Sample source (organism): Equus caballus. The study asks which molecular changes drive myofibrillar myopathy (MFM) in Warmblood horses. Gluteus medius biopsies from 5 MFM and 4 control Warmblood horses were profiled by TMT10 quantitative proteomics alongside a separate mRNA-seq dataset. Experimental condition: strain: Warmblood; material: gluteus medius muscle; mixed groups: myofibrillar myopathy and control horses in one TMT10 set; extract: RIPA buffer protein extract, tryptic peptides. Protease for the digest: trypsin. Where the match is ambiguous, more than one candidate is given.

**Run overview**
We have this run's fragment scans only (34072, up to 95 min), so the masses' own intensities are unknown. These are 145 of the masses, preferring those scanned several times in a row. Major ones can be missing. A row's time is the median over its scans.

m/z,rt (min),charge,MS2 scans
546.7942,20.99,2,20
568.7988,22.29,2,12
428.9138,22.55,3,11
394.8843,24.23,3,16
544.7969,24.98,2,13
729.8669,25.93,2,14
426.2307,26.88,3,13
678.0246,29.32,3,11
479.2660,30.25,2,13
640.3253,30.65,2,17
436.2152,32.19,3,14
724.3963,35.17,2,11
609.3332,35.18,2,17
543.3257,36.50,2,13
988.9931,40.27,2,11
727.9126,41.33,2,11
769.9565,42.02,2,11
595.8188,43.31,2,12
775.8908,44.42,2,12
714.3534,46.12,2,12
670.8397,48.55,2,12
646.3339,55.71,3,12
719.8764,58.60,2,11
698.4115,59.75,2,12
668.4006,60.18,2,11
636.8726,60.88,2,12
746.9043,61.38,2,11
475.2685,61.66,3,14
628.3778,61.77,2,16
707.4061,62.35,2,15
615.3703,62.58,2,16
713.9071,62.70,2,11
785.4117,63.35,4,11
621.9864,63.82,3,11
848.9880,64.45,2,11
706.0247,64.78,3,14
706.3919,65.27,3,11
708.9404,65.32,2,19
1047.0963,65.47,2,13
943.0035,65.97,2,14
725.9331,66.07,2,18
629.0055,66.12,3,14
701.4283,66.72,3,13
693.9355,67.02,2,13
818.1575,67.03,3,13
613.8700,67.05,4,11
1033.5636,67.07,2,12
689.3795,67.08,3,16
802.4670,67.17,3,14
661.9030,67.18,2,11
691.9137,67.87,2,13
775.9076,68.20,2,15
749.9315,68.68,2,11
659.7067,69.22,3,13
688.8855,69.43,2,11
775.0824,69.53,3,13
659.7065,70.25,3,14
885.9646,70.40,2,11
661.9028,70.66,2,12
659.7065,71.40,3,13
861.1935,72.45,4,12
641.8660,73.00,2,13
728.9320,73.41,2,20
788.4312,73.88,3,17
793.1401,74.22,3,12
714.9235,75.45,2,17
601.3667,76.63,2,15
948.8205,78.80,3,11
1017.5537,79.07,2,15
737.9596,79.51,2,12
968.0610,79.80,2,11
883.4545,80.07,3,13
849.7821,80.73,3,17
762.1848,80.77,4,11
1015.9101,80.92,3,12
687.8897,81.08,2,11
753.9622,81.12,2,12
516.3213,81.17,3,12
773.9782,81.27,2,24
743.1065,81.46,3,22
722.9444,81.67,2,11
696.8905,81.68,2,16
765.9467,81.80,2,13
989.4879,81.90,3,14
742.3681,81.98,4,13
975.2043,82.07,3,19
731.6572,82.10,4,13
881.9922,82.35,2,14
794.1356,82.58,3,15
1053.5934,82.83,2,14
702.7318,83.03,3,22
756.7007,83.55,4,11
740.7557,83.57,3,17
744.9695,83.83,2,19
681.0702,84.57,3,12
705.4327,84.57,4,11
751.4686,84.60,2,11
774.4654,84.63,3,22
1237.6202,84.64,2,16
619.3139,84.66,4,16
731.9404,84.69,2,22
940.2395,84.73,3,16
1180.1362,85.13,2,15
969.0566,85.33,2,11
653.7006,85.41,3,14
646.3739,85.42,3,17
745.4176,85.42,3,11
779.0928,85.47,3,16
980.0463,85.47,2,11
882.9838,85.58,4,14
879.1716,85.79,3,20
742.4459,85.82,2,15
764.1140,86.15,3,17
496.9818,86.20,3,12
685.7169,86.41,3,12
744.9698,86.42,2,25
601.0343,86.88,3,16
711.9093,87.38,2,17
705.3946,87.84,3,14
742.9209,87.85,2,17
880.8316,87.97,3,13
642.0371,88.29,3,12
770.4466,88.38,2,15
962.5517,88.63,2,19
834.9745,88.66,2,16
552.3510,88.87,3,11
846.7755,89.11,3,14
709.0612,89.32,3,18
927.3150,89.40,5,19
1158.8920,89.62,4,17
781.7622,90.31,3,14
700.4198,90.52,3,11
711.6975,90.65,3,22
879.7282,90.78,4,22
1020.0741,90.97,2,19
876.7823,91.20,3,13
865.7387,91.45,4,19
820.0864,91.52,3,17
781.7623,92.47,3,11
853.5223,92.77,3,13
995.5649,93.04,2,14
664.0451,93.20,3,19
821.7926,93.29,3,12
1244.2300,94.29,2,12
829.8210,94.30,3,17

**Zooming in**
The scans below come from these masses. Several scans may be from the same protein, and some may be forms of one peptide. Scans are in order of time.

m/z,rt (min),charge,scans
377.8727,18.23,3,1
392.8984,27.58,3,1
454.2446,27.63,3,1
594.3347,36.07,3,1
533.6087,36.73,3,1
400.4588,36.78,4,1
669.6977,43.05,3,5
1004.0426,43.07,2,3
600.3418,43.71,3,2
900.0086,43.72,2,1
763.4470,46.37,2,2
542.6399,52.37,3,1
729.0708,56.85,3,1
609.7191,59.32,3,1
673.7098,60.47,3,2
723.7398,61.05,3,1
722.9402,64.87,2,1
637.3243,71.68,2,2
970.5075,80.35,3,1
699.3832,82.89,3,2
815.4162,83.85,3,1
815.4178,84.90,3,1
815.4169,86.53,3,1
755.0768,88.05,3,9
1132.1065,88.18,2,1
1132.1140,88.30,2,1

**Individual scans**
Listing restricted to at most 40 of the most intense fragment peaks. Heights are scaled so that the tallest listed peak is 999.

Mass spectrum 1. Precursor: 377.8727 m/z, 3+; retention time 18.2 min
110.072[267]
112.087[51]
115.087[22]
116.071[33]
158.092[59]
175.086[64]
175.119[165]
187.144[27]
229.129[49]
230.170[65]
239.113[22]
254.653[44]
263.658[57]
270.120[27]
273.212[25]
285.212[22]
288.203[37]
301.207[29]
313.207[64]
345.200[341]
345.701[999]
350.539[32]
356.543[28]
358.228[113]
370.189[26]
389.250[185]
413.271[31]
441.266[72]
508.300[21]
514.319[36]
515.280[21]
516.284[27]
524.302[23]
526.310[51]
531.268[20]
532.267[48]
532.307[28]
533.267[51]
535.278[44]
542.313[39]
Likeliest peptide: [+229.1629]-AGM[+15.9949]THTLR
Certainty: 0.99
Alternative assignments: none close
Labelled peaks: 110.072 = immonium H | 112.087 = immonium R-NH3 | 158.092 = y1-NH3+ | 175.119 = y1+ | 230.170 = intact tag | 254.653 = y4-H2O++ | 263.658 = y4++ | 273.212 = a1+ | 288.203 = y2+ | 301.207 = b1+ | 356.543 = parent-CH4SO+++ | 358.228 = b2+ | 389.250 = y3+ | 441.266 = b3-CH4SO+ | 508.300 = y4-H2O+ | 526.310 = y4+ | 542.313 = b4-CH4SO+

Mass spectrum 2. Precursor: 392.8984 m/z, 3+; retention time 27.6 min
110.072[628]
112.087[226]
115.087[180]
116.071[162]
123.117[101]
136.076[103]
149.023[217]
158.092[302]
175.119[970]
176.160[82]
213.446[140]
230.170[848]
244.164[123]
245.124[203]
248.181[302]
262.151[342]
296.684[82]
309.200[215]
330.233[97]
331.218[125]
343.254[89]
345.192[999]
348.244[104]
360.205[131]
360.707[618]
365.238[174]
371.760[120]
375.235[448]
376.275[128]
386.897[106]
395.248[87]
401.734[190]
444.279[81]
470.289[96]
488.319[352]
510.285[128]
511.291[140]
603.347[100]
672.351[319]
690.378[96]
Likeliest peptide: [+229.1629]-TRSDIISR
Certainty: 0.99
Alternative assignments: none close
Labelled peaks: 112.087 = immonium R-NH3 | 158.092 = y1-NH3+ | 175.119 = y1+ | 230.170 = intact tag | 244.164 = b2++ | 245.124 = y2-NH3+ | 262.151 = y2+ | 331.218 = b1+ | 345.192 = b4++ | 375.235 = y3+ | 386.897 = parent-H2O+++ | 401.734 = b5++ | 470.289 = b2-NH3+ | 488.319 = y4+ | 603.347 = y5+ | 672.351 = b4-NH3+ | 690.378 = y6+

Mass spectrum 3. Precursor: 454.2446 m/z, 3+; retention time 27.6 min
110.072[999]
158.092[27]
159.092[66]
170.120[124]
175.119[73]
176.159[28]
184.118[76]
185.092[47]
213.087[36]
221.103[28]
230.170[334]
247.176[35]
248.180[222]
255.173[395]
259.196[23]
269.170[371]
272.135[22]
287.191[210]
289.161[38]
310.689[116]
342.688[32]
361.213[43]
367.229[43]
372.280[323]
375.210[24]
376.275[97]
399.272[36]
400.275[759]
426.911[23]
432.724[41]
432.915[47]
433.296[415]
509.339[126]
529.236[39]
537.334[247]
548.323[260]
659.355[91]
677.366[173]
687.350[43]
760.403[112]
Likeliest peptide: [+229.1629]-GLHM[+15.9949]EDGK[+229.1629]
Certainty: 0.99
Alternative assignments: none close
Labelled peaks: 110.072 = immonium H | 230.170 = intact tag | 259.196 = a1+ | 269.170 = b3++ | 287.191 = b1+ | 342.688 = b4++ | 372.280 = a2+ | 376.275 = y1+ | 400.275 = b2+ | 432.915 = parent-CH4SO+++ | 433.296 = y2+ | 509.339 = a3+ | 537.334 = b3+ | 548.323 = y3+ | 659.355 = y4-H2O+ | 677.366 = y4+ | 760.403 = y5-CH4SO+

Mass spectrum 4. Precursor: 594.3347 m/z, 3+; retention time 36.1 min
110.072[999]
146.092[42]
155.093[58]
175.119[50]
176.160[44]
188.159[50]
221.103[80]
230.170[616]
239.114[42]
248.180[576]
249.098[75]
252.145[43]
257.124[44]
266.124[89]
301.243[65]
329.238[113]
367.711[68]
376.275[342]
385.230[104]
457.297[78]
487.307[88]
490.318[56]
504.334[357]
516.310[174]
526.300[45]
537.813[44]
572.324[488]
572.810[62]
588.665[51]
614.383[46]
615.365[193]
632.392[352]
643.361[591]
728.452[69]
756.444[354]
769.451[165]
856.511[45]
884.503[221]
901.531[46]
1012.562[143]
Likeliest peptide: [+229.1629]-VQDAIQQHQQK[+229.1629]
Certainty: 0.99
Alternative assignments: none close
Labelled peaks: 110.072 = immonium H | 230.170 = intact tag | 257.124 = int QQ | 266.124 = int QH | 301.243 = a1+ | 329.238 = b1+ | 376.275 = y1+ | 385.230 = y4++ | 457.297 = b2+ | 487.307 = y2-NH3+ | 504.334 = y2+ | 572.324 = b3+ | 588.665 = parent-NH3+++ | 614.383 = y3-H2O+ | 615.365 = y3-NH3+ | 632.392 = y3+ | 643.361 = b4+ | 728.452 = a5+ | 756.444 = b5+ | 769.451 = y4+ | 856.511 = a6+ | 884.503 = b6+ | 1012.562 = b7+

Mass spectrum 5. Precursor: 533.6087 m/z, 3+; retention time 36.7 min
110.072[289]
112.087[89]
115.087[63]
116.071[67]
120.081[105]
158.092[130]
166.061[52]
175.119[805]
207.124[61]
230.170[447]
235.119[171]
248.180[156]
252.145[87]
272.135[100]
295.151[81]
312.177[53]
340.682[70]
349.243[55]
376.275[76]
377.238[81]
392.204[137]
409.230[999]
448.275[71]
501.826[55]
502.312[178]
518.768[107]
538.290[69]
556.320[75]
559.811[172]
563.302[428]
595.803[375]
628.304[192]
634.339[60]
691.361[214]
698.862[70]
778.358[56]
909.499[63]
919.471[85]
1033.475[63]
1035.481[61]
Likeliest peptide: [+229.1629]-FADAGLDRDPHR
Certainty: 0.99
Alternative assignments: none close
Labelled peaks: 110.072 = immonium H | 112.087 = immonium R-NH3 | 120.081 = immonium F | 158.092 = y1-NH3+ | 175.119 = y1+ | 207.124 = int PH-CO | 230.170 = intact tag | 235.119 = int PH | 272.135 = int DR | 295.151 = y2-NH3+ | 312.177 = y2+ | 340.682 = y5++ | 349.243 = a1+ | 377.238 = b1+ | 392.204 = y3-NH3+ | 409.230 = y3+ | 448.275 = b2+ | 518.768 = y9++ | 538.290 = b8++ | 563.302 = b3+ | 595.803 = b9++ | 634.339 = b4+ | 691.361 = b5+ | 778.358 = y6-NH3+ | 919.471 = b7+

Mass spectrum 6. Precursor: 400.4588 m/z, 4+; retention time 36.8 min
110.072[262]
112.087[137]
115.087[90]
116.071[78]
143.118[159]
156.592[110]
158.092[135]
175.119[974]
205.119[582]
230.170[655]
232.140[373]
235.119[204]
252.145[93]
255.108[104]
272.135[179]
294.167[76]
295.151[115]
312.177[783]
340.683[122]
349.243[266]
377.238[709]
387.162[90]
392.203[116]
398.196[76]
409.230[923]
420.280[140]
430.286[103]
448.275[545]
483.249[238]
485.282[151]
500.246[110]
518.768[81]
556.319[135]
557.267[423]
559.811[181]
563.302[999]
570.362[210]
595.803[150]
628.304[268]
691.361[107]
The same neutral mass as scan 5, in a different charge state and at about the same time. Shared peaks include scan 5's b3+, b5+, b9++, y1+, y2+, y3+, y5++ and y9++.
Likeliest peptide: [+229.1629]-FADAGLDRDPHR
Certainty: 0.99
Alternative assignments: none close
Labelled peaks: 110.072 = immonium H | 112.087 = immonium R-NH3 | 156.592 = y2++ | 158.092 = y1-NH3+ | 175.119 = y1+ | 205.119 = y3++ | 230.170 = intact tag | 235.119 = int PH | 272.135 = int DR | 294.167 = y2-H2O+ | 295.151 = y2-NH3+ | 312.177 = y2+ | 340.683 = y5++ | 349.243 = a1+ | 377.238 = b1+ | 387.162 = int DRD | 392.203 = y3-NH3+ | 398.196 = y6++ | 409.230 = y3+ | 420.280 = a2+ | 448.275 = b2+ | 483.249 = y8++ | 500.246 = int LDRD | 518.768 = y9++ | 563.302 = b3+ | 595.803 = b9++ | 691.361 = b5+

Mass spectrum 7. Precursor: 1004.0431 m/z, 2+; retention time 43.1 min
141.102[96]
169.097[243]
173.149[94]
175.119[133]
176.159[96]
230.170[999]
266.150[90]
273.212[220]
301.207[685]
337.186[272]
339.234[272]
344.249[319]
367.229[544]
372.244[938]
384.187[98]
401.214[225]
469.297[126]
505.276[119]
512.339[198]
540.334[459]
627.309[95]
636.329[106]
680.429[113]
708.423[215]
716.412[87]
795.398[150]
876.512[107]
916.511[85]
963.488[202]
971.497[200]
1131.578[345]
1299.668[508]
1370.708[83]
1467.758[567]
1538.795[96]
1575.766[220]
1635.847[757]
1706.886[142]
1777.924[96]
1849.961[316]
Likeliest peptide: [+229.1629]-AAPAPAPAPAPAPAPEPER
Certainty: 0.99
Alternative assignments: none close
Labelled peaks: 141.102 = int AP-CO | 169.097 = int AP | 175.119 = y1+ | 230.170 = intact tag | 266.150 = int PAP | 273.212 = a1+ | 301.207 = b1+ | 337.186 = int APAP | 344.249 = a2+ | 372.244 = b2+ | 384.187 = y3-NH3+ | 401.214 = y3+ | 469.297 = b3+ | 505.276 = int PAPAPA | 512.339 = a4+ | 540.334 = b4+ | 627.309 = y5+ | 680.429 = a6+ | 708.423 = b6+ | 795.398 = y7+ | 876.512 = b8+ | 963.488 = y9+ | 1131.578 = y11+ | 1299.668 = y13+ | 1370.708 = y14+ | 1467.758 = y15+ | 1538.795 = y16+ | 1635.847 = y17+ | 1706.886 = y18+

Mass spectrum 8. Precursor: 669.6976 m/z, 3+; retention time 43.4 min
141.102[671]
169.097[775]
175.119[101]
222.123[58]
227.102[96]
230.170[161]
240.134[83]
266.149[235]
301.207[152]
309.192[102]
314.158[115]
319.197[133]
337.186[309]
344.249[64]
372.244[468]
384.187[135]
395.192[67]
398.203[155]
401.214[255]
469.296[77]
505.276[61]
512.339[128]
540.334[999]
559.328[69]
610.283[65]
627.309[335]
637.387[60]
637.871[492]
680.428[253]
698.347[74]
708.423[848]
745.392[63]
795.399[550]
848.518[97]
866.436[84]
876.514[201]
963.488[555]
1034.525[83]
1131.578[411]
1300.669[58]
Same neutral mass as scan 7, at another charge and at about the same time. Recurring here: that scan's b6+, b8+, y1+, y3+, y5+, y7+, y9+ and y11+.
Likeliest peptide: [+229.1629]-AAPAPAPAPAPAPAPEPER
Certainty: 0.99
Alternative assignments: none close
Labelled peaks: 141.102 = int AP-CO | 169.097 = int AP | 175.119 = y1+ | 227.102 = int PE | 230.170 = intact tag | 240.134 = int APA | 266.149 = int PAP | 301.207 = b1+ | 314.158 = y5++ | 337.186 = int APAP | 344.249 = a2+ | 372.244 = b2+ | 384.187 = y3-NH3+ | 395.192 = int PAPE | 398.203 = y7++ | 401.214 = y3+ | 469.296 = b3+ | 505.276 = int PAPAPA | 512.339 = a4+ | 540.334 = b4+ | 610.283 = y5-NH3+ | 627.309 = y5+ | 637.387 = b5+ | 680.428 = a6+ | 698.347 = y6+ | 708.423 = b6+ | 795.399 = y7+ | 848.518 = a8+ | 866.436 = y8+ | 876.514 = b8+ | 963.488 = y9+ | 1034.525 = y10+ | 1131.578 = y11+

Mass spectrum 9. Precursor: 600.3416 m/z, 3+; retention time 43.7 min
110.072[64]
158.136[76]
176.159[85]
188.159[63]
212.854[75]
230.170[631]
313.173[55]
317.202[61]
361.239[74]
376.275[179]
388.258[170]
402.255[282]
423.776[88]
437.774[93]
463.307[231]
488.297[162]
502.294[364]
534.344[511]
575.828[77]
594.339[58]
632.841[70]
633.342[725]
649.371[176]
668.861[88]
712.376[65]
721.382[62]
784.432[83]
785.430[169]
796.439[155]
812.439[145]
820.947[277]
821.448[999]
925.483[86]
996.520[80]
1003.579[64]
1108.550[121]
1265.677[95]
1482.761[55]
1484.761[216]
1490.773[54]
Likeliest peptide: [+229.1629]-SK[+229.1629]EAEFDASK[+229.1629]
Certainty: 0.99
Alternative assignments: none close
Labelled peaks: 230.170 = intact tag | 317.202 = b1+ | 376.275 = y1+ | 402.255 = b3++ | 437.774 = b4++ | 463.307 = y2+ | 502.294 = b5++ | 534.344 = y3+ | 575.828 = b6++ | 594.339 = parent-H2O+++ | 633.342 = b7++ | 649.371 = y4+ | 668.861 = b8++ | 712.376 = b9++ | 796.439 = y5+ | 925.483 = y6+ | 996.520 = y7+ | 1003.579 = b5+ | 1265.677 = b7+

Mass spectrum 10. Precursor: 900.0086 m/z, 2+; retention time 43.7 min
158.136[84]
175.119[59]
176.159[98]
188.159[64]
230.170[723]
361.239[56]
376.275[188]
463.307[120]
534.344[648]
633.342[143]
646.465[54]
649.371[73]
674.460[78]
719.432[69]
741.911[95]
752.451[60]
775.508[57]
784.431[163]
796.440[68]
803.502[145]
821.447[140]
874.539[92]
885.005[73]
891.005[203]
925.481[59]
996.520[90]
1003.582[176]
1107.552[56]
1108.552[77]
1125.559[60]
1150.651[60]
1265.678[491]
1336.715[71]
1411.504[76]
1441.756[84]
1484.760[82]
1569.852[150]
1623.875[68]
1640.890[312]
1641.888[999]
The same neutral mass as scan 9, in a different charge state and at about the same time. Recurring here: that scan's b7++, y1+, y2+, y3+, y4+, y5+, y6+ and y7+.
Likeliest peptide: [+229.1629]-SK[+229.1629]EAEFDASK[+229.1629]
Certainty: 0.99
Alternative assignments: none close
Labelled peaks: 230.170 = intact tag | 376.275 = y1+ | 463.307 = y2+ | 534.344 = y3+ | 633.342 = b7++ | 646.465 = a2+ | 649.371 = y4+ | 674.460 = b2+ | 741.911 = y9++ | 775.508 = a3+ | 796.440 = y5+ | 803.502 = b3+ | 874.539 = b4+ | 891.005 = parent-H2O++ | 925.481 = y6+ | 996.520 = y7+ | 1003.582 = b5+ | 1107.552 = y8-H2O+ | 1108.552 = y8-H2O+ isotope | 1125.559 = y8+ | 1150.651 = b6+ | 1265.678 = b7+ | 1336.715 = b8+

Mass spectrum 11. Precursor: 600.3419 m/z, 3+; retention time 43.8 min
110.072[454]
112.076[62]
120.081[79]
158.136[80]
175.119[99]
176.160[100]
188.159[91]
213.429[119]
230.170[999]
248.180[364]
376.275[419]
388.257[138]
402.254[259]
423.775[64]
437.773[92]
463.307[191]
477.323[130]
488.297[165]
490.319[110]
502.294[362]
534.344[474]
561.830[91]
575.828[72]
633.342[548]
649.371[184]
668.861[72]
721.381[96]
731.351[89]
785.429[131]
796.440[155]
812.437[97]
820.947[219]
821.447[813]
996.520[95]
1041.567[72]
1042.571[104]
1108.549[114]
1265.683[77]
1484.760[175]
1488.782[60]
The same precursor as scan 9 and at about the same time. Shared peaks include that scan's b7++, b8++, y1+, y2+, y3+, y4+, y5+ and y7+.
Likeliest peptide: [+229.1629]-SK[+229.1629]EAEFDASK[+229.1629]
Certainty: 0.99
Alternative assignments: none close
Labelled peaks: 120.081 = immonium F | 230.170 = intact tag | 376.275 = y1+ | 402.254 = b3++ | 437.773 = b4++ | 463.307 = y2+ | 502.294 = b5++ | 534.344 = y3+ | 575.828 = b6++ | 633.342 = b7++ | 649.371 = y4+ | 668.861 = b8++ | 796.440 = y5+ | 996.520 = y7+ | 1265.683 = b7+

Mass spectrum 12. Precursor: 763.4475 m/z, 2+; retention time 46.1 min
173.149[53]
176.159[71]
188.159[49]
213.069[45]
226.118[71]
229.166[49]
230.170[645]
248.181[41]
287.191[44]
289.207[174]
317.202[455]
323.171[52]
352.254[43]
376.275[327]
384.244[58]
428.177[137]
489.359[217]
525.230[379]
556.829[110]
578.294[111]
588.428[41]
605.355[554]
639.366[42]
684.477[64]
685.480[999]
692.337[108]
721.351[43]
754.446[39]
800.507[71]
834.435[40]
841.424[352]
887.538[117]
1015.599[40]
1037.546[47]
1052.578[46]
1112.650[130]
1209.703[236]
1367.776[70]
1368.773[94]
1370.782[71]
Likeliest peptide: [+229.1629]-SPPQSDPVLK[+229.1629]
Certainty: 0.99
Alternative assignments: none close
Labelled peaks: 226.118 = int PQ | 230.170 = intact tag | 289.207 = a1+ | 317.202 = b1+ | 323.171 = int PPQ | 376.275 = y1+ | 428.177 = int PQSD | 489.359 = y2+ | 525.230 = int PPQSD | 556.829 = y8++ | 588.428 = y3+ | 605.355 = y9++ | 639.366 = b4+ | 685.480 = y4+ | 754.446 = parent-H2O++ | 800.507 = y5+ | 841.424 = b6+ | 887.538 = y6+ | 1015.599 = y7+ | 1037.546 = b8+ | 1112.650 = y8+ | 1209.703 = y9+

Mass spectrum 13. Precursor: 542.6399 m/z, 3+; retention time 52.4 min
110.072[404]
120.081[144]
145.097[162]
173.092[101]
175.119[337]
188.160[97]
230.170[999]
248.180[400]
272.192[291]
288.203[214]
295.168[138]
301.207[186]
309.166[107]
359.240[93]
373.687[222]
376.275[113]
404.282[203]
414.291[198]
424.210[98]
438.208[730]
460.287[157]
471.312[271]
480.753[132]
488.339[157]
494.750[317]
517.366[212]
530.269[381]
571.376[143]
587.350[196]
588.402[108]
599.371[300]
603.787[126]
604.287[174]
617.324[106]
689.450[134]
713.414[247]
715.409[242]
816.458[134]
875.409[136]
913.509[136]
Likeliest peptide: [+229.1629]-ALGQNPTQAEVLR
Certainty: 0.99
Alternative assignments: none close
Labelled peaks: 175.119 = y1+ | 230.170 = intact tag | 288.203 = y2+ | 301.207 = b1+ | 414.291 = b2+ | 471.312 = b3+ | 571.376 = a4+ | 587.350 = y5+ | 599.371 = b4+ | 713.414 = b5+ | 715.409 = y6+ | 816.458 = y7+ | 913.509 = y8+

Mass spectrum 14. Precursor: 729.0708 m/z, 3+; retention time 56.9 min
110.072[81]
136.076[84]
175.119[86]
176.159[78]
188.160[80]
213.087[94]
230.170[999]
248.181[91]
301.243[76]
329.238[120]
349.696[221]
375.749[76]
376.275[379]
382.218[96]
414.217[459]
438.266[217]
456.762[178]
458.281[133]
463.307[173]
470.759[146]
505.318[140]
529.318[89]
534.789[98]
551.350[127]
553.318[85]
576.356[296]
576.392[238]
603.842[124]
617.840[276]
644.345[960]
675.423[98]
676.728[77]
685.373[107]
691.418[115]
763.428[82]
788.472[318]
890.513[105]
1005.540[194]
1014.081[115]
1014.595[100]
Likeliest peptide: [+229.1629]-AHIM[+15.9949]EIQLNGGTVAEK[+229.1629]
Certainty: 0.99
Alternative assignments: none close
Labelled peaks: 110.072 = immonium H | 230.170 = intact tag | 349.696 = b4++ | 376.275 = y1+ | 414.217 = b5++ | 438.266 = b2+ | 470.759 = b6++ | 505.318 = y2+ | 534.789 = b7++ | 551.350 = b3+ | 576.356 = y3+ | 675.423 = y4+ | 763.428 = b5-CH4SO+ | 890.513 = y7+

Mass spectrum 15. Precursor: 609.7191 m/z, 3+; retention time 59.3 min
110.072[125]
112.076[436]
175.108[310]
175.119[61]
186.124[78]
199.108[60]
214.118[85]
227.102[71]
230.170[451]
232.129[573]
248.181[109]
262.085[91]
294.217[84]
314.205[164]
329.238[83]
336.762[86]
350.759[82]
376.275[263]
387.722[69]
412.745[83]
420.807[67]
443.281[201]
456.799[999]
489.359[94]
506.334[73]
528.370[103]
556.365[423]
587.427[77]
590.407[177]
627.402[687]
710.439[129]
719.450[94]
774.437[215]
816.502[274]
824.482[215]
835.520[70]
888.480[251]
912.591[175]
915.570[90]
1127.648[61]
Likeliest peptide: [+229.1629]-K[+229.1629]LPDVPETLK[+229.1629]
Certainty: 0.99
Alternative assignments: none close
Labelled peaks: 230.170 = intact tag | 294.217 = b1++ | 350.759 = b2++ | 376.275 = y1+ | 456.799 = b4++ | 489.359 = y2+ | 506.334 = b5++ | 587.427 = b1+ | 590.407 = y3+ | 719.450 = y4+ | 816.502 = y5+ | 912.591 = b4+ | 915.570 = y6+ | 1127.648 = y8+

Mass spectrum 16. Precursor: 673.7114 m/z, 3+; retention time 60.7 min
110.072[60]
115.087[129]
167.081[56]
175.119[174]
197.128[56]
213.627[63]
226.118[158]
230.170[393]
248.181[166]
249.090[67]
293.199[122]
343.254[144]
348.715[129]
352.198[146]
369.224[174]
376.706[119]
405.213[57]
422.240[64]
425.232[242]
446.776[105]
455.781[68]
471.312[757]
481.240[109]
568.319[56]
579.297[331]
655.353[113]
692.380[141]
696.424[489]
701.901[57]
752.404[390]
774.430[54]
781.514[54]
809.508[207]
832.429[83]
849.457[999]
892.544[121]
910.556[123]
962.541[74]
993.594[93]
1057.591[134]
Likeliest peptide: [+229.1629]-LQPQITM[+15.9949]IPPSAQPPR
Certainty: 0.99
Alternative assignments: none close
Labelled peaks: 175.119 = y1+ | 226.118 = int QP | 230.170 = intact tag | 249.090 = int TM[+15.9949] | 343.254 = b1+ | 352.198 = y3-NH3+ | 369.224 = y3+ | 376.706 = y7++ | 425.232 = y8++ | 471.312 = b2+ | 481.240 = int PPSAQ | 568.319 = y5+ | 655.353 = y6+ | 696.424 = b4+ | 752.404 = y7+ | 781.514 = a5+ | 809.508 = b5+ | 832.429 = y8-NH3+ | 849.457 = y8+ | 892.544 = b6-H2O+ | 910.556 = b6+ | 962.541 = y9+ | 993.594 = b7-CH4SO+ | 1057.591 = b7+

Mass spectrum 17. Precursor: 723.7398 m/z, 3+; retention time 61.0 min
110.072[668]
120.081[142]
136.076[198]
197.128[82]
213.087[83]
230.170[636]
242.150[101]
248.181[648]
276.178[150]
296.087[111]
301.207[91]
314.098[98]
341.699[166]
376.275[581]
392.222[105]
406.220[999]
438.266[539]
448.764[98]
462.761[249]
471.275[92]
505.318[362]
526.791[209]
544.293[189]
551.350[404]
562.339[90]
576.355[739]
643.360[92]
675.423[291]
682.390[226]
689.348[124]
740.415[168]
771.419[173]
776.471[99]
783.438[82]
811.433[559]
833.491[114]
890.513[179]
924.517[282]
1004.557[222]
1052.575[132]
Compared with scan 14, the neutral mass is about 15.99 Da lighter. Shared peaks include that scan's b2+, b3+, y1+, y2+, y3+, y4+ and y7+. Shifted by that mass, divided by the ion's charge: that scan's b4++ to 341.699, b5++ to 406.220, b6++ to 462.761, b7++ to 526.791.
Likeliest peptide: [+229.1629]-AHIMEIQLNGGTVAEK[+229.1629]
Certainty: 0.99
Alternative assignments: none close
Labelled peaks: 110.072 = immonium H | 230.170 = intact tag | 242.150 = int IQ | 276.178 = b3++ | 301.207 = b1+ | 341.699 = b4++ | 376.275 = y1+ | 406.220 = b5++ | 438.266 = b2+ | 462.761 = b6++ | 505.318 = y2+ | 526.791 = b7++ | 551.350 = b3+ | 576.355 = y3+ | 675.423 = y4+ | 682.390 = b4+ | 776.471 = y5+ | 783.438 = a5+ | 811.433 = b5+ | 833.491 = y6+ | 890.513 = y7+ | 924.517 = b6+ | 1004.557 = y8+ | 1052.575 = b7+

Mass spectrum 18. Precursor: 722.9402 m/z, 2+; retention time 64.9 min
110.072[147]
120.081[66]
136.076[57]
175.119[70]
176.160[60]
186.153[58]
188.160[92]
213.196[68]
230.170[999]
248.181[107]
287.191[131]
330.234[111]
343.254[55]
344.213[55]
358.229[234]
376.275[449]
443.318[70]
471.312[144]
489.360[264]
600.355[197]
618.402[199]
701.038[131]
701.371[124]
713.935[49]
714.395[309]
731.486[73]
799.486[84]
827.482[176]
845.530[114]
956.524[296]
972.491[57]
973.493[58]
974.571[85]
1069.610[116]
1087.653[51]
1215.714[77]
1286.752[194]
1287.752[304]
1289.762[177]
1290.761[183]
Likeliest peptide: [+229.1629]-GALENIELK[+229.1629]
Certainty: 0.99
Alternative assignments: none close
Labelled peaks: 230.170 = intact tag | 287.191 = b1+ | 330.234 = a2+ | 358.229 = b2+ | 376.275 = y1+ | 443.318 = a3+ | 471.312 = b3+ | 489.360 = y2+ | 600.355 = b4+ | 618.402 = y3+ | 713.935 = parent-H2O++ | 714.395 = b5+ | 731.486 = y4+ | 799.486 = a6+ | 827.482 = b6+ | 845.530 = y5+ | 956.524 = b7+ | 974.571 = y6+ | 1069.610 = b8+ | 1087.653 = y7+

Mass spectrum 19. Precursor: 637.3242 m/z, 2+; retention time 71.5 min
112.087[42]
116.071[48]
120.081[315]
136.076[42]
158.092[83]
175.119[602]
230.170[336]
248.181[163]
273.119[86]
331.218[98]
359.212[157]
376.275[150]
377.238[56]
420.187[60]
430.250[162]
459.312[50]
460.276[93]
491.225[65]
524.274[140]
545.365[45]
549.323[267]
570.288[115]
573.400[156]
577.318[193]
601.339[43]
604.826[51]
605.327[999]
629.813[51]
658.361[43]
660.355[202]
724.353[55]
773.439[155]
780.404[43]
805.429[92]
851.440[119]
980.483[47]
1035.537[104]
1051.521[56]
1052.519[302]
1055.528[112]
Likeliest peptide: [+229.1629]-EAFM[+15.9949]LFDR
Certainty: 0.99
Alternative assignments: none close
Labelled peaks: 112.087 = immonium R-NH3 | 120.081 = immonium F | 158.092 = y1-NH3+ | 175.119 = y1+ | 230.170 = intact tag | 273.119 = y2-NH3+ | 331.218 = a1+ | 359.212 = b1+ | 420.187 = y3-NH3+ | 430.250 = b2+ | 549.323 = a3+ | 577.318 = b3+ | 605.327 = parent-CH4SO++ | 660.355 = b4-CH4SO+ | 724.353 = b4+ | 773.439 = b5-CH4SO+ | 780.404 = y6-CH4SO+ | 851.440 = y7-CH4SO+ | 1035.537 = b7-CH4SO+

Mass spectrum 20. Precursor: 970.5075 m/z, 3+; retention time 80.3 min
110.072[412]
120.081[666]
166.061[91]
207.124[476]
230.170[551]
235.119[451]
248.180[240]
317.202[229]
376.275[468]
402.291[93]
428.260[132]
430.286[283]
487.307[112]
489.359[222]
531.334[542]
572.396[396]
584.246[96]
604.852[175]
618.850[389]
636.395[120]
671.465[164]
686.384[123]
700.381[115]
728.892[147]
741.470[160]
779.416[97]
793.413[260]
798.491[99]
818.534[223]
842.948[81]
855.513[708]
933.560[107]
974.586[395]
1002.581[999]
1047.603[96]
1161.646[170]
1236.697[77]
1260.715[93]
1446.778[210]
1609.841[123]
Likeliest peptide: [+229.1629]-SITPLGGFPHYGEVNNDFVM[+15.9949]LK[+229.1629]
Certainty: 0.99
Alternative assignments: none close
Labelled peaks: 110.072 = immonium H | 120.081 = immonium F | 207.124 = int PH-CO | 230.170 = intact tag | 235.119 = int PH | 317.202 = b1+ | 376.275 = y1+ | 402.291 = a2+ | 430.286 = b2+ | 489.359 = y2+ | 531.334 = b3+ | 572.396 = y3-CH4SO+ | 584.246 = int PHYGE | 618.850 = b10++ | 636.395 = y3+ | 671.465 = y4-CH4SO+ | 700.381 = b11++ | 728.892 = b12++ | 741.470 = b5+ | 793.413 = b13++ | 798.491 = b6+ | 818.534 = y5-CH4SO+ | 842.948 = b14++ | 855.513 = b7+ | 933.560 = y6-CH4SO+ | 974.586 = a8+ | 1002.581 = b8+ | 1047.603 = y7-CH4SO+ | 1161.646 = y8-CH4SO+ | 1236.697 = b10+ | 1260.715 = y9-CH4SO+ | 1446.778 = y11-CH4SO+ | 1609.841 = y12-CH4SO+

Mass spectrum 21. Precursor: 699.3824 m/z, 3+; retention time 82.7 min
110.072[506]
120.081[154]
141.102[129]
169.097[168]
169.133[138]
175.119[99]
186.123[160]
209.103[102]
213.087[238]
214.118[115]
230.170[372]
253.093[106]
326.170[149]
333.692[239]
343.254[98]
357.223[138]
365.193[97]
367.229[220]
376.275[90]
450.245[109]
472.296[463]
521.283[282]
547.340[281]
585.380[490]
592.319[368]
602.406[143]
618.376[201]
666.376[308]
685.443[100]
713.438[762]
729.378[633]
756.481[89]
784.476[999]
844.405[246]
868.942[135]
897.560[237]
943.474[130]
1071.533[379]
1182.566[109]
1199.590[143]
Likeliest peptide: [+229.1629]-LELQAIQGAVDHAAAFGR
Certainty: 0.99
Alternative assignments: none close
Labelled peaks: 110.072 = immonium H | 120.081 = immonium F | 175.119 = y1+ | 209.103 = int HA | 214.118 = int AAA | 230.170 = intact tag | 253.093 = int DH | 343.254 = b1+ | 365.193 = y7++ | 450.245 = y4+ | 472.296 = b2+ | 521.283 = y5+ | 585.380 = b3+ | 592.319 = y6+ | 685.443 = a4+ | 713.438 = b4+ | 729.378 = y7+ | 756.481 = a5+ | 784.476 = b5+ | 844.405 = y8+ | 868.942 = y17-NH3++ | 897.560 = b6+ | 943.474 = y9+ | 1071.533 = y11+ | 1182.566 = y12-NH3+ | 1199.590 = y12+

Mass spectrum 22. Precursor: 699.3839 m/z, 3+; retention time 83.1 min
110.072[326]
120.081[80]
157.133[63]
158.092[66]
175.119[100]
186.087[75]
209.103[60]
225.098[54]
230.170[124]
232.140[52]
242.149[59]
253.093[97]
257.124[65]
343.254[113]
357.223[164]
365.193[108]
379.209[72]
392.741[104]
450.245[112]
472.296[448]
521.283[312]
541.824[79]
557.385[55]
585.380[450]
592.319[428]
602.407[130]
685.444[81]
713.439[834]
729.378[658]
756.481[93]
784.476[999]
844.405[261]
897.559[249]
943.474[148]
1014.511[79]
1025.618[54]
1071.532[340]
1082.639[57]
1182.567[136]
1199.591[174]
Same precursor as scan 21 and at about the same time. The peaks in common include that scan's y5+, y6+, y7+, y7++, y8+, y9+, y11+ and y12+.
Likeliest peptide: [+229.1629]-LELQAIQGAVDHAAAFGR
Certainty: 0.99
Alternative assignments: none close
Labelled peaks: 110.072 = immonium H | 120.081 = immonium F | 158.092 = y1-NH3+ | 175.119 = y1+ | 186.087 = int QG | 209.103 = int HA | 225.098 = int DH-CO | 230.170 = intact tag | 232.140 = y2+ | 242.149 = int LQ | 253.093 = int DH | 257.124 = int QGA | 343.254 = b1+ | 365.193 = y7++ | 379.209 = y3+ | 450.245 = y4+ | 472.296 = b2+ | 521.283 = y5+ | 557.385 = a3+ | 585.380 = b3+ | 592.319 = y6+ | 685.444 = a4+ | 713.439 = b4+ | 729.378 = y7+ | 756.481 = a5+ | 784.476 = b5+ | 844.405 = y8+ | 897.559 = b6+ | 943.474 = y9+ | 1014.511 = y10+ | 1025.618 = b7+ | 1071.532 = y11+ | 1082.639 = b8+ | 1182.567 = y12-NH3+ | 1199.591 = y12+

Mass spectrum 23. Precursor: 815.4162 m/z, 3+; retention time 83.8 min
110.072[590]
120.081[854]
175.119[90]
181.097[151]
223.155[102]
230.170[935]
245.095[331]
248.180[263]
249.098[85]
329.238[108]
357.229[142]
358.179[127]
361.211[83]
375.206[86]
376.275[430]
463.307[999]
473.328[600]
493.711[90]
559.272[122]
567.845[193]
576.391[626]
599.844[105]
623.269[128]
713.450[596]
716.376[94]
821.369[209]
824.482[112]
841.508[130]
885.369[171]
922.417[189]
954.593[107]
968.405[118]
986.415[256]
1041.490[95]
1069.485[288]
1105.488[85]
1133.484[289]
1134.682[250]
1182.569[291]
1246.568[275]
Likeliest peptide: [+229.1629]-MM[+15.9949]DFDTFLPM[+15.9949]LQHISK[+229.1629]
Certainty: 0.90
Alternative assignments: [+229.1629]-M[+15.9949]MDFDTFLPM[+15.9949]LQHISK[+229.1629], 0.05
These differ only in where the modification sits.
Labelled peaks under the best match: 110.072 = immonium H | 120.081 = immonium F | 223.155 = y2-H2O++ | 230.170 = intact tag | 245.095 = int PM[+15.9949] | 357.229 = y4++ | 358.179 = int LPM[+15.9949] | 361.211 = b1+ | 376.275 = y1+ | 463.307 = y2+ | 559.272 = b3-CH4SO+ | 567.845 = y8-CH4SO++ | 576.391 = y3+ | 599.844 = y8++ | 623.269 = b3+ | 713.450 = y4+ | 821.369 = b5-CH4SO+ | 824.482 = y5-NH3+ | 841.508 = y5+ | 885.369 = b5+ | 922.417 = b6-CH4SO+ | 954.593 = y6+ | 968.405 = b6-H2O+ | 986.415 = b6+ | 1069.485 = b7-CH4SO+ | 1105.488 = a7+ | 1133.484 = b7+ | 1134.682 = y8-CH4SO+ | 1182.569 = b8-CH4SO+ | 1246.568 = b8+

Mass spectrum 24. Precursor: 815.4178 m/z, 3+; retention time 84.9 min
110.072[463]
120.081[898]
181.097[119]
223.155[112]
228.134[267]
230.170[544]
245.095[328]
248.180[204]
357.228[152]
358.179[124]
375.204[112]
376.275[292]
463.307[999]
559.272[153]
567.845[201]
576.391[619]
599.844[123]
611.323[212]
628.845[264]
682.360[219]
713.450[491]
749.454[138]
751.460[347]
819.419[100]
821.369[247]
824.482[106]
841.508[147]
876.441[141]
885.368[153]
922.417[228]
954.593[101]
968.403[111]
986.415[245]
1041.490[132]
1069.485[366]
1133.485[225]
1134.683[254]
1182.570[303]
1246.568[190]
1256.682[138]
Same precursor as scan 23. The peaks in common include that scan's y1+, y2+, y3+, y4+, y4++, y5+, y6+ and y8++.
Likeliest peptide: [+229.1629]-MM[+15.9949]DFDTFLPM[+15.9949]LQHISK[+229.1629]
Certainty: 0.55
Alternative assignments: [+229.1629]-M[+15.9949]MDFDTFLPM[+15.9949]LQHISK[+229.1629], 0.40
These differ only in where the modification sits.
Labelled peaks under the best match: 110.072 = immonium H | 120.081 = immonium F | 223.155 = y2-H2O++ | 230.170 = intact tag | 245.095 = int PM[+15.9949] | 357.228 = y4++ | 358.179 = int LPM[+15.9949] | 376.275 = y1+ | 463.307 = y2+ | 559.272 = b3-CH4SO+ | 567.845 = y8-CH4SO++ | 576.391 = y3+ | 599.844 = y8++ | 713.450 = y4+ | 821.369 = b5-CH4SO+ | 824.482 = y5-NH3+ | 841.508 = y5+ | 885.368 = b5+ | 922.417 = b6-CH4SO+ | 954.593 = y6+ | 968.403 = b6-H2O+ | 986.415 = b6+ | 1069.485 = b7-CH4SO+ | 1133.485 = b7+ | 1134.683 = y8-CH4SO+ | 1182.570 = b8-CH4SO+ | 1246.568 = b8+

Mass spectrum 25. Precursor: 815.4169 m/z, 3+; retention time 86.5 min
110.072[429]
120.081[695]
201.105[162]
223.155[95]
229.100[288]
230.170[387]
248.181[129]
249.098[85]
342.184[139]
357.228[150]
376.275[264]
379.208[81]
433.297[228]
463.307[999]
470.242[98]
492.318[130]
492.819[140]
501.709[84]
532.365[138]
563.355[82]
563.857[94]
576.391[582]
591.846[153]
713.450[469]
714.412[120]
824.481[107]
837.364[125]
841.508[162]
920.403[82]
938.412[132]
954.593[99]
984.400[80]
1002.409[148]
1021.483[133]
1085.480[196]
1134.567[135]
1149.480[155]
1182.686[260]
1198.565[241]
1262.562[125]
Same precursor as scan 23, but 3 min later. A modification may sit on another residue here, which would move the fragments between the two sites. The peaks in common include that scan's y1+, y2+, y3+, y4+, y4++, y5+ and y6+.
Likeliest peptide: [+229.1629]-M[+15.9949]M[+15.9949]DFDTFLPMLQHISK[+229.1629]
Certainty: 0.99
Alternative assignments: none close
Labelled peaks: 110.072 = immonium H | 120.081 = immonium F | 201.105 = int PM-CO | 223.155 = y2-H2O++ | 229.100 = int PM | 230.170 = intact tag | 342.184 = int LPM | 357.228 = y4++ | 376.275 = y1+ | 379.208 = int LQH | 463.307 = y2+ | 470.242 = int PMLQ | 576.391 = y3+ | 591.846 = y8++ | 713.450 = y4+ | 824.481 = y5-NH3+ | 837.364 = b5-CH4SO+ | 841.508 = y5+ | 938.412 = b6-CH4SO+ | 954.593 = y6+ | 984.400 = b6-H2O+ | 1002.409 = b6+ | 1085.480 = b7-CH4SO+ | 1149.480 = b7+ | 1182.686 = y8+ | 1198.565 = b8-CH4SO+ | 1262.562 = b8+

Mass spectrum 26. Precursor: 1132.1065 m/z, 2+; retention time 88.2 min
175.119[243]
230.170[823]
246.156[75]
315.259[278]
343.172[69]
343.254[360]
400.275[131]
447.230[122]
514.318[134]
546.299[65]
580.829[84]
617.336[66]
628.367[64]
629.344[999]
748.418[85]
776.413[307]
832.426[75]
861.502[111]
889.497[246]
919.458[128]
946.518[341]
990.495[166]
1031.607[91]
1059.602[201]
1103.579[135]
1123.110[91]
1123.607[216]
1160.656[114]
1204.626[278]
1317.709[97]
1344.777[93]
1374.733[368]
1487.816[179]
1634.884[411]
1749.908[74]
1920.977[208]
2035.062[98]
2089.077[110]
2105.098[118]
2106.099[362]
Likeliest peptide: [+229.1629]-LGNDFLGITLASSQAVSNAR
Certainty: 0.99
Alternative assignments: none close
Labelled peaks: 175.119 = y1+ | 230.170 = intact tag | 246.156 = y2+ | 315.259 = a1+ | 343.172 = y3-NH3+ | 343.254 = b1+ | 400.275 = b2+ | 447.230 = y4+ | 514.318 = b3+ | 546.299 = y5+ | 617.336 = y6+ | 629.344 = b4+ | 748.418 = a5+ | 776.413 = b5+ | 832.426 = y8+ | 861.502 = a6+ | 889.497 = b6+ | 919.458 = y9+ | 946.518 = b7+ | 990.495 = y10+ | 1031.607 = a8+ | 1059.602 = b8+ | 1103.579 = y11+ | 1123.110 = parent-H2O++ | 1123.607 = parent-NH3++ | 1160.656 = b9+ | 1204.626 = y12+ | 1317.709 = y13+ | 1344.777 = b11+ | 1374.733 = y14+ | 1487.816 = y15+ | 1634.884 = y16+ | 1749.908 = y17+ | 1920.977 = y19+

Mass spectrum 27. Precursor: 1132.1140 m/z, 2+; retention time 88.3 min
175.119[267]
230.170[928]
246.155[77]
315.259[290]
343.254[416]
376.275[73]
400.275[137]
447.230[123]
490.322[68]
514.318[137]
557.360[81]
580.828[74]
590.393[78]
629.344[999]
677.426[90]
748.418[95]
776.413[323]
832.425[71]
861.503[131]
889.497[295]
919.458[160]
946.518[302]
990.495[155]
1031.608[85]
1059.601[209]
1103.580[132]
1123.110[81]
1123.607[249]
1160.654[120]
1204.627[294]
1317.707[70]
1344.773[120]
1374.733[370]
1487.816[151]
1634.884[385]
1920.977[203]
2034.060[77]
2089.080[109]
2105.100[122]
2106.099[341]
Same precursor as scan 26 and at about the same time. The peaks in common include that scan's y10+, y11+, y12+, y13+, y14+, y15+, y16+ and y19+.
Likeliest peptide: [+229.1629]-LGNDFLGITLASSQAVSNAR
Certainty: 0.99
Alternative assignments: none close
Labelled peaks: 175.119 = y1+ | 230.170 = intact tag | 246.155 = y2+ | 315.259 = a1+ | 343.254 = b1+ | 400.275 = b2+ | 447.230 = y4+ | 514.318 = b3+ | 629.344 = b4+ | 748.418 = a5+ | 776.413 = b5+ | 832.425 = y8+ | 861.503 = a6+ | 889.497 = b6+ | 919.458 = y9+ | 946.518 = b7+ | 990.495 = y10+ | 1031.608 = a8+ | 1059.601 = b8+ | 1103.580 = y11+ | 1123.110 = parent-H2O++ | 1123.607 = parent-NH3++ | 1160.654 = b9+ | 1204.627 = y12+ | 1317.707 = y13+ | 1344.773 = b11+ | 1374.733 = y14+ | 1487.816 = y15+ | 1634.884 = y16+ | 1920.977 = y19+

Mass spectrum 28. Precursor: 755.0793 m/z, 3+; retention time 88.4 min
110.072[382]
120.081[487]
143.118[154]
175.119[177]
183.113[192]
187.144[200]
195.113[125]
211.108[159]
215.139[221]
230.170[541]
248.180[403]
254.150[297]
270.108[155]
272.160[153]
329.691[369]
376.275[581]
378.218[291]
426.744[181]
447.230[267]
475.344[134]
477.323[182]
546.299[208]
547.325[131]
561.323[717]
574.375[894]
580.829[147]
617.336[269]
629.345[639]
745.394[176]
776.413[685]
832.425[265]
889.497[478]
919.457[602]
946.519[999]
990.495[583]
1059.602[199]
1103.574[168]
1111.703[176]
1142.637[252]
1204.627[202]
Same neutral mass as scan 27, at another charge and at about the same time. The peaks in common include that scan's b8+, y1+, y4+, y8+, y9+, y10+, y11+ and y12+.
Likeliest peptide: [+229.1629]-LGNDFLGITLASSQAVSNAR
Certainty: 0.99
Alternative assignments: none close
Labelled peaks: 120.081 = immonium F | 175.119 = y1+ | 187.144 = int IT-CO | 215.139 = int IT | 230.170 = intact tag | 254.150 = int GIT-H2O | 272.160 = int GIT | 447.230 = y4+ | 546.299 = y5+ | 617.336 = y6+ | 629.345 = b4+ | 745.394 = y7+ | 776.413 = b5+ | 832.425 = y8+ | 889.497 = b6+ | 919.457 = y9+ | 946.519 = b7+ | 990.495 = y10+ | 1059.602 = b8+ | 1103.574 = y11+ | 1142.637 = b9-H2O+ | 1204.627 = y12+

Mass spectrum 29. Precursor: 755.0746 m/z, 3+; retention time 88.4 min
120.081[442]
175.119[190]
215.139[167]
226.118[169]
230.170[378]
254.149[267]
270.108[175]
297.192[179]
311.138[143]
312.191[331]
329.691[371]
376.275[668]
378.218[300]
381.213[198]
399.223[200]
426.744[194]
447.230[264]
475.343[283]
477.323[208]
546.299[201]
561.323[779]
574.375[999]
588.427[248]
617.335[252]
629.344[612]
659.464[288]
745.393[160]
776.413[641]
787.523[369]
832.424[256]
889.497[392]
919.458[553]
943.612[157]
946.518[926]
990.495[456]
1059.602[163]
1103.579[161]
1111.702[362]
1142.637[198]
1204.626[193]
Same neutral mass as scan 26, in a different charge state and at about the same time. Shared peaks include scan 26's y4+, y5+, y6+, y8+, y9+, y10+, y11+ and y12+.
Likeliest peptide: [+229.1629]-LGNDFLGITLASSQAVSNAR
Certainty: 0.99
Alternative assignments: none close
Labelled peaks: 120.081 = immonium F | 175.119 = y1+ | 215.139 = int IT | 230.170 = intact tag | 447.230 = y4+ | 546.299 = y5+ | 617.335 = y6+ | 629.344 = b4+ | 745.393 = y7+ | 776.413 = b5+ | 832.424 = y8+ | 889.497 = b6+ | 919.458 = y9+ | 946.518 = b7+ | 990.495 = y10+ | 1059.602 = b8+ | 1103.579 = y11+ | 1142.637 = b9-H2O+ | 1204.626 = y12+

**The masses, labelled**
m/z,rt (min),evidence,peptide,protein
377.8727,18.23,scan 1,[+229.1629]-AGM[+15.9949]THTLR,RPL3L
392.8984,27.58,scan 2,[+229.1629]-TRSDIISR,PDIA6
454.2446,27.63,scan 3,[+229.1629]-GLHM[+15.9949]EDGK[+229.1629],RPL3L
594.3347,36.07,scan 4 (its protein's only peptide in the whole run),[+229.1629]-VQDAIQQHQQK[+229.1629],ATAD3A (rests on one peptide)
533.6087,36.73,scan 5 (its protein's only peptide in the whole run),[+229.1629]-FADAGLDRDPHR,CAV2 (rests on one peptide)
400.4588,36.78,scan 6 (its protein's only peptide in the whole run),[+229.1629]-FADAGLDRDPHR,CAV2 (rests on one peptide)
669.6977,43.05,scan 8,[+229.1629]-AAPAPAPAPAPAPAPEPER,MYL3
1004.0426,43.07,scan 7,[+229.1629]-AAPAPAPAPAPAPAPEPER,MYL3
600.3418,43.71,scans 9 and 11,[+229.1629]-SK[+229.1629]EAEFDASK[+229.1629],MYL3
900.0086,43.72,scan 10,[+229.1629]-SK[+229.1629]EAEFDASK[+229.1629],MYL3
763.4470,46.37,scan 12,[+229.1629]-SPPQSDPVLK[+229.1629],GLOD4
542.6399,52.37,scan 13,[+229.1629]-ALGQNPTQAEVLR,MYL3
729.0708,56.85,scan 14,[+229.1629]-AHIM[+15.9949]EIQLNGGTVAEK[+229.1629],RPL3L
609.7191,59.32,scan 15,[+229.1629]-K[+229.1629]LPDVPETLK[+229.1629],RPL7
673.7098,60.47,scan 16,[+229.1629]-LQPQITM[+15.9949]IPPSAQPPR,EIF4G2
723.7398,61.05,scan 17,[+229.1629]-AHIMEIQLNGGTVAEK[+229.1629],RPL3L
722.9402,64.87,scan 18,[+229.1629]-GALENIELK[+229.1629],RPL3L
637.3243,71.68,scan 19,[+229.1629]-EAFM[+15.9949]LFDR,MYL3
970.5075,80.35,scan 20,[+229.1629]-SITPLGGFPHYGEVNNDFVM[+15.9949]LK[+229.1629],RPL3L
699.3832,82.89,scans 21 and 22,[+229.1629]-LELQAIQGAVDHAAAFGR,GLOD4
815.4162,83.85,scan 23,[+229.1629]-MM[+15.9949]DFDTFLPM[+15.9949]LQHISK[+229.1629] (site uncertain),MYL3
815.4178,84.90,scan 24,[+229.1629]-MM[+15.9949]DFDTFLPM[+15.9949]LQHISK[+229.1629] (site uncertain),MYL3
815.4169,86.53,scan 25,[+229.1629]-M[+15.9949]M[+15.9949]DFDTFLPMLQHISK[+229.1629],MYL3
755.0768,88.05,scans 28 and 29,[+229.1629]-LGNDFLGITLASSQAVSNAR,GLOD4
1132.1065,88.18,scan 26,[+229.1629]-LGNDFLGITLASSQAVSNAR,GLOD4
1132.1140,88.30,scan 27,[+229.1629]-LGNDFLGITLASSQAVSNAR,GLOD4

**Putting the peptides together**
- Scans 1, 3, 14, 17, 18 and 20: 5 peptides of Ribosomal protein L3 like (RPL3L, A0A3Q2L7C9). These scans cover residues 61-68, 188-203, 300-307, 323-344 and 368-376 of its 417 residues.
- Scans 7, 8, 9, 10, 11, 13, 19, 23, 24 and 25: 5 peptides of Myosin light chain 3 (MYL3, A0A9L0TG32). These scans cover residues 143-171, 186-193, 212-224 and 238-253 of its 325 residues.
- Scans 12, 21, 22, 26, 27, 28 and 29: 3 peptides of Glyoxalase domain-containing protein 4 (GLOD4, K9KCF1). These scans cover residues 82-101, 131-140 and 184-201 of its 298 residues.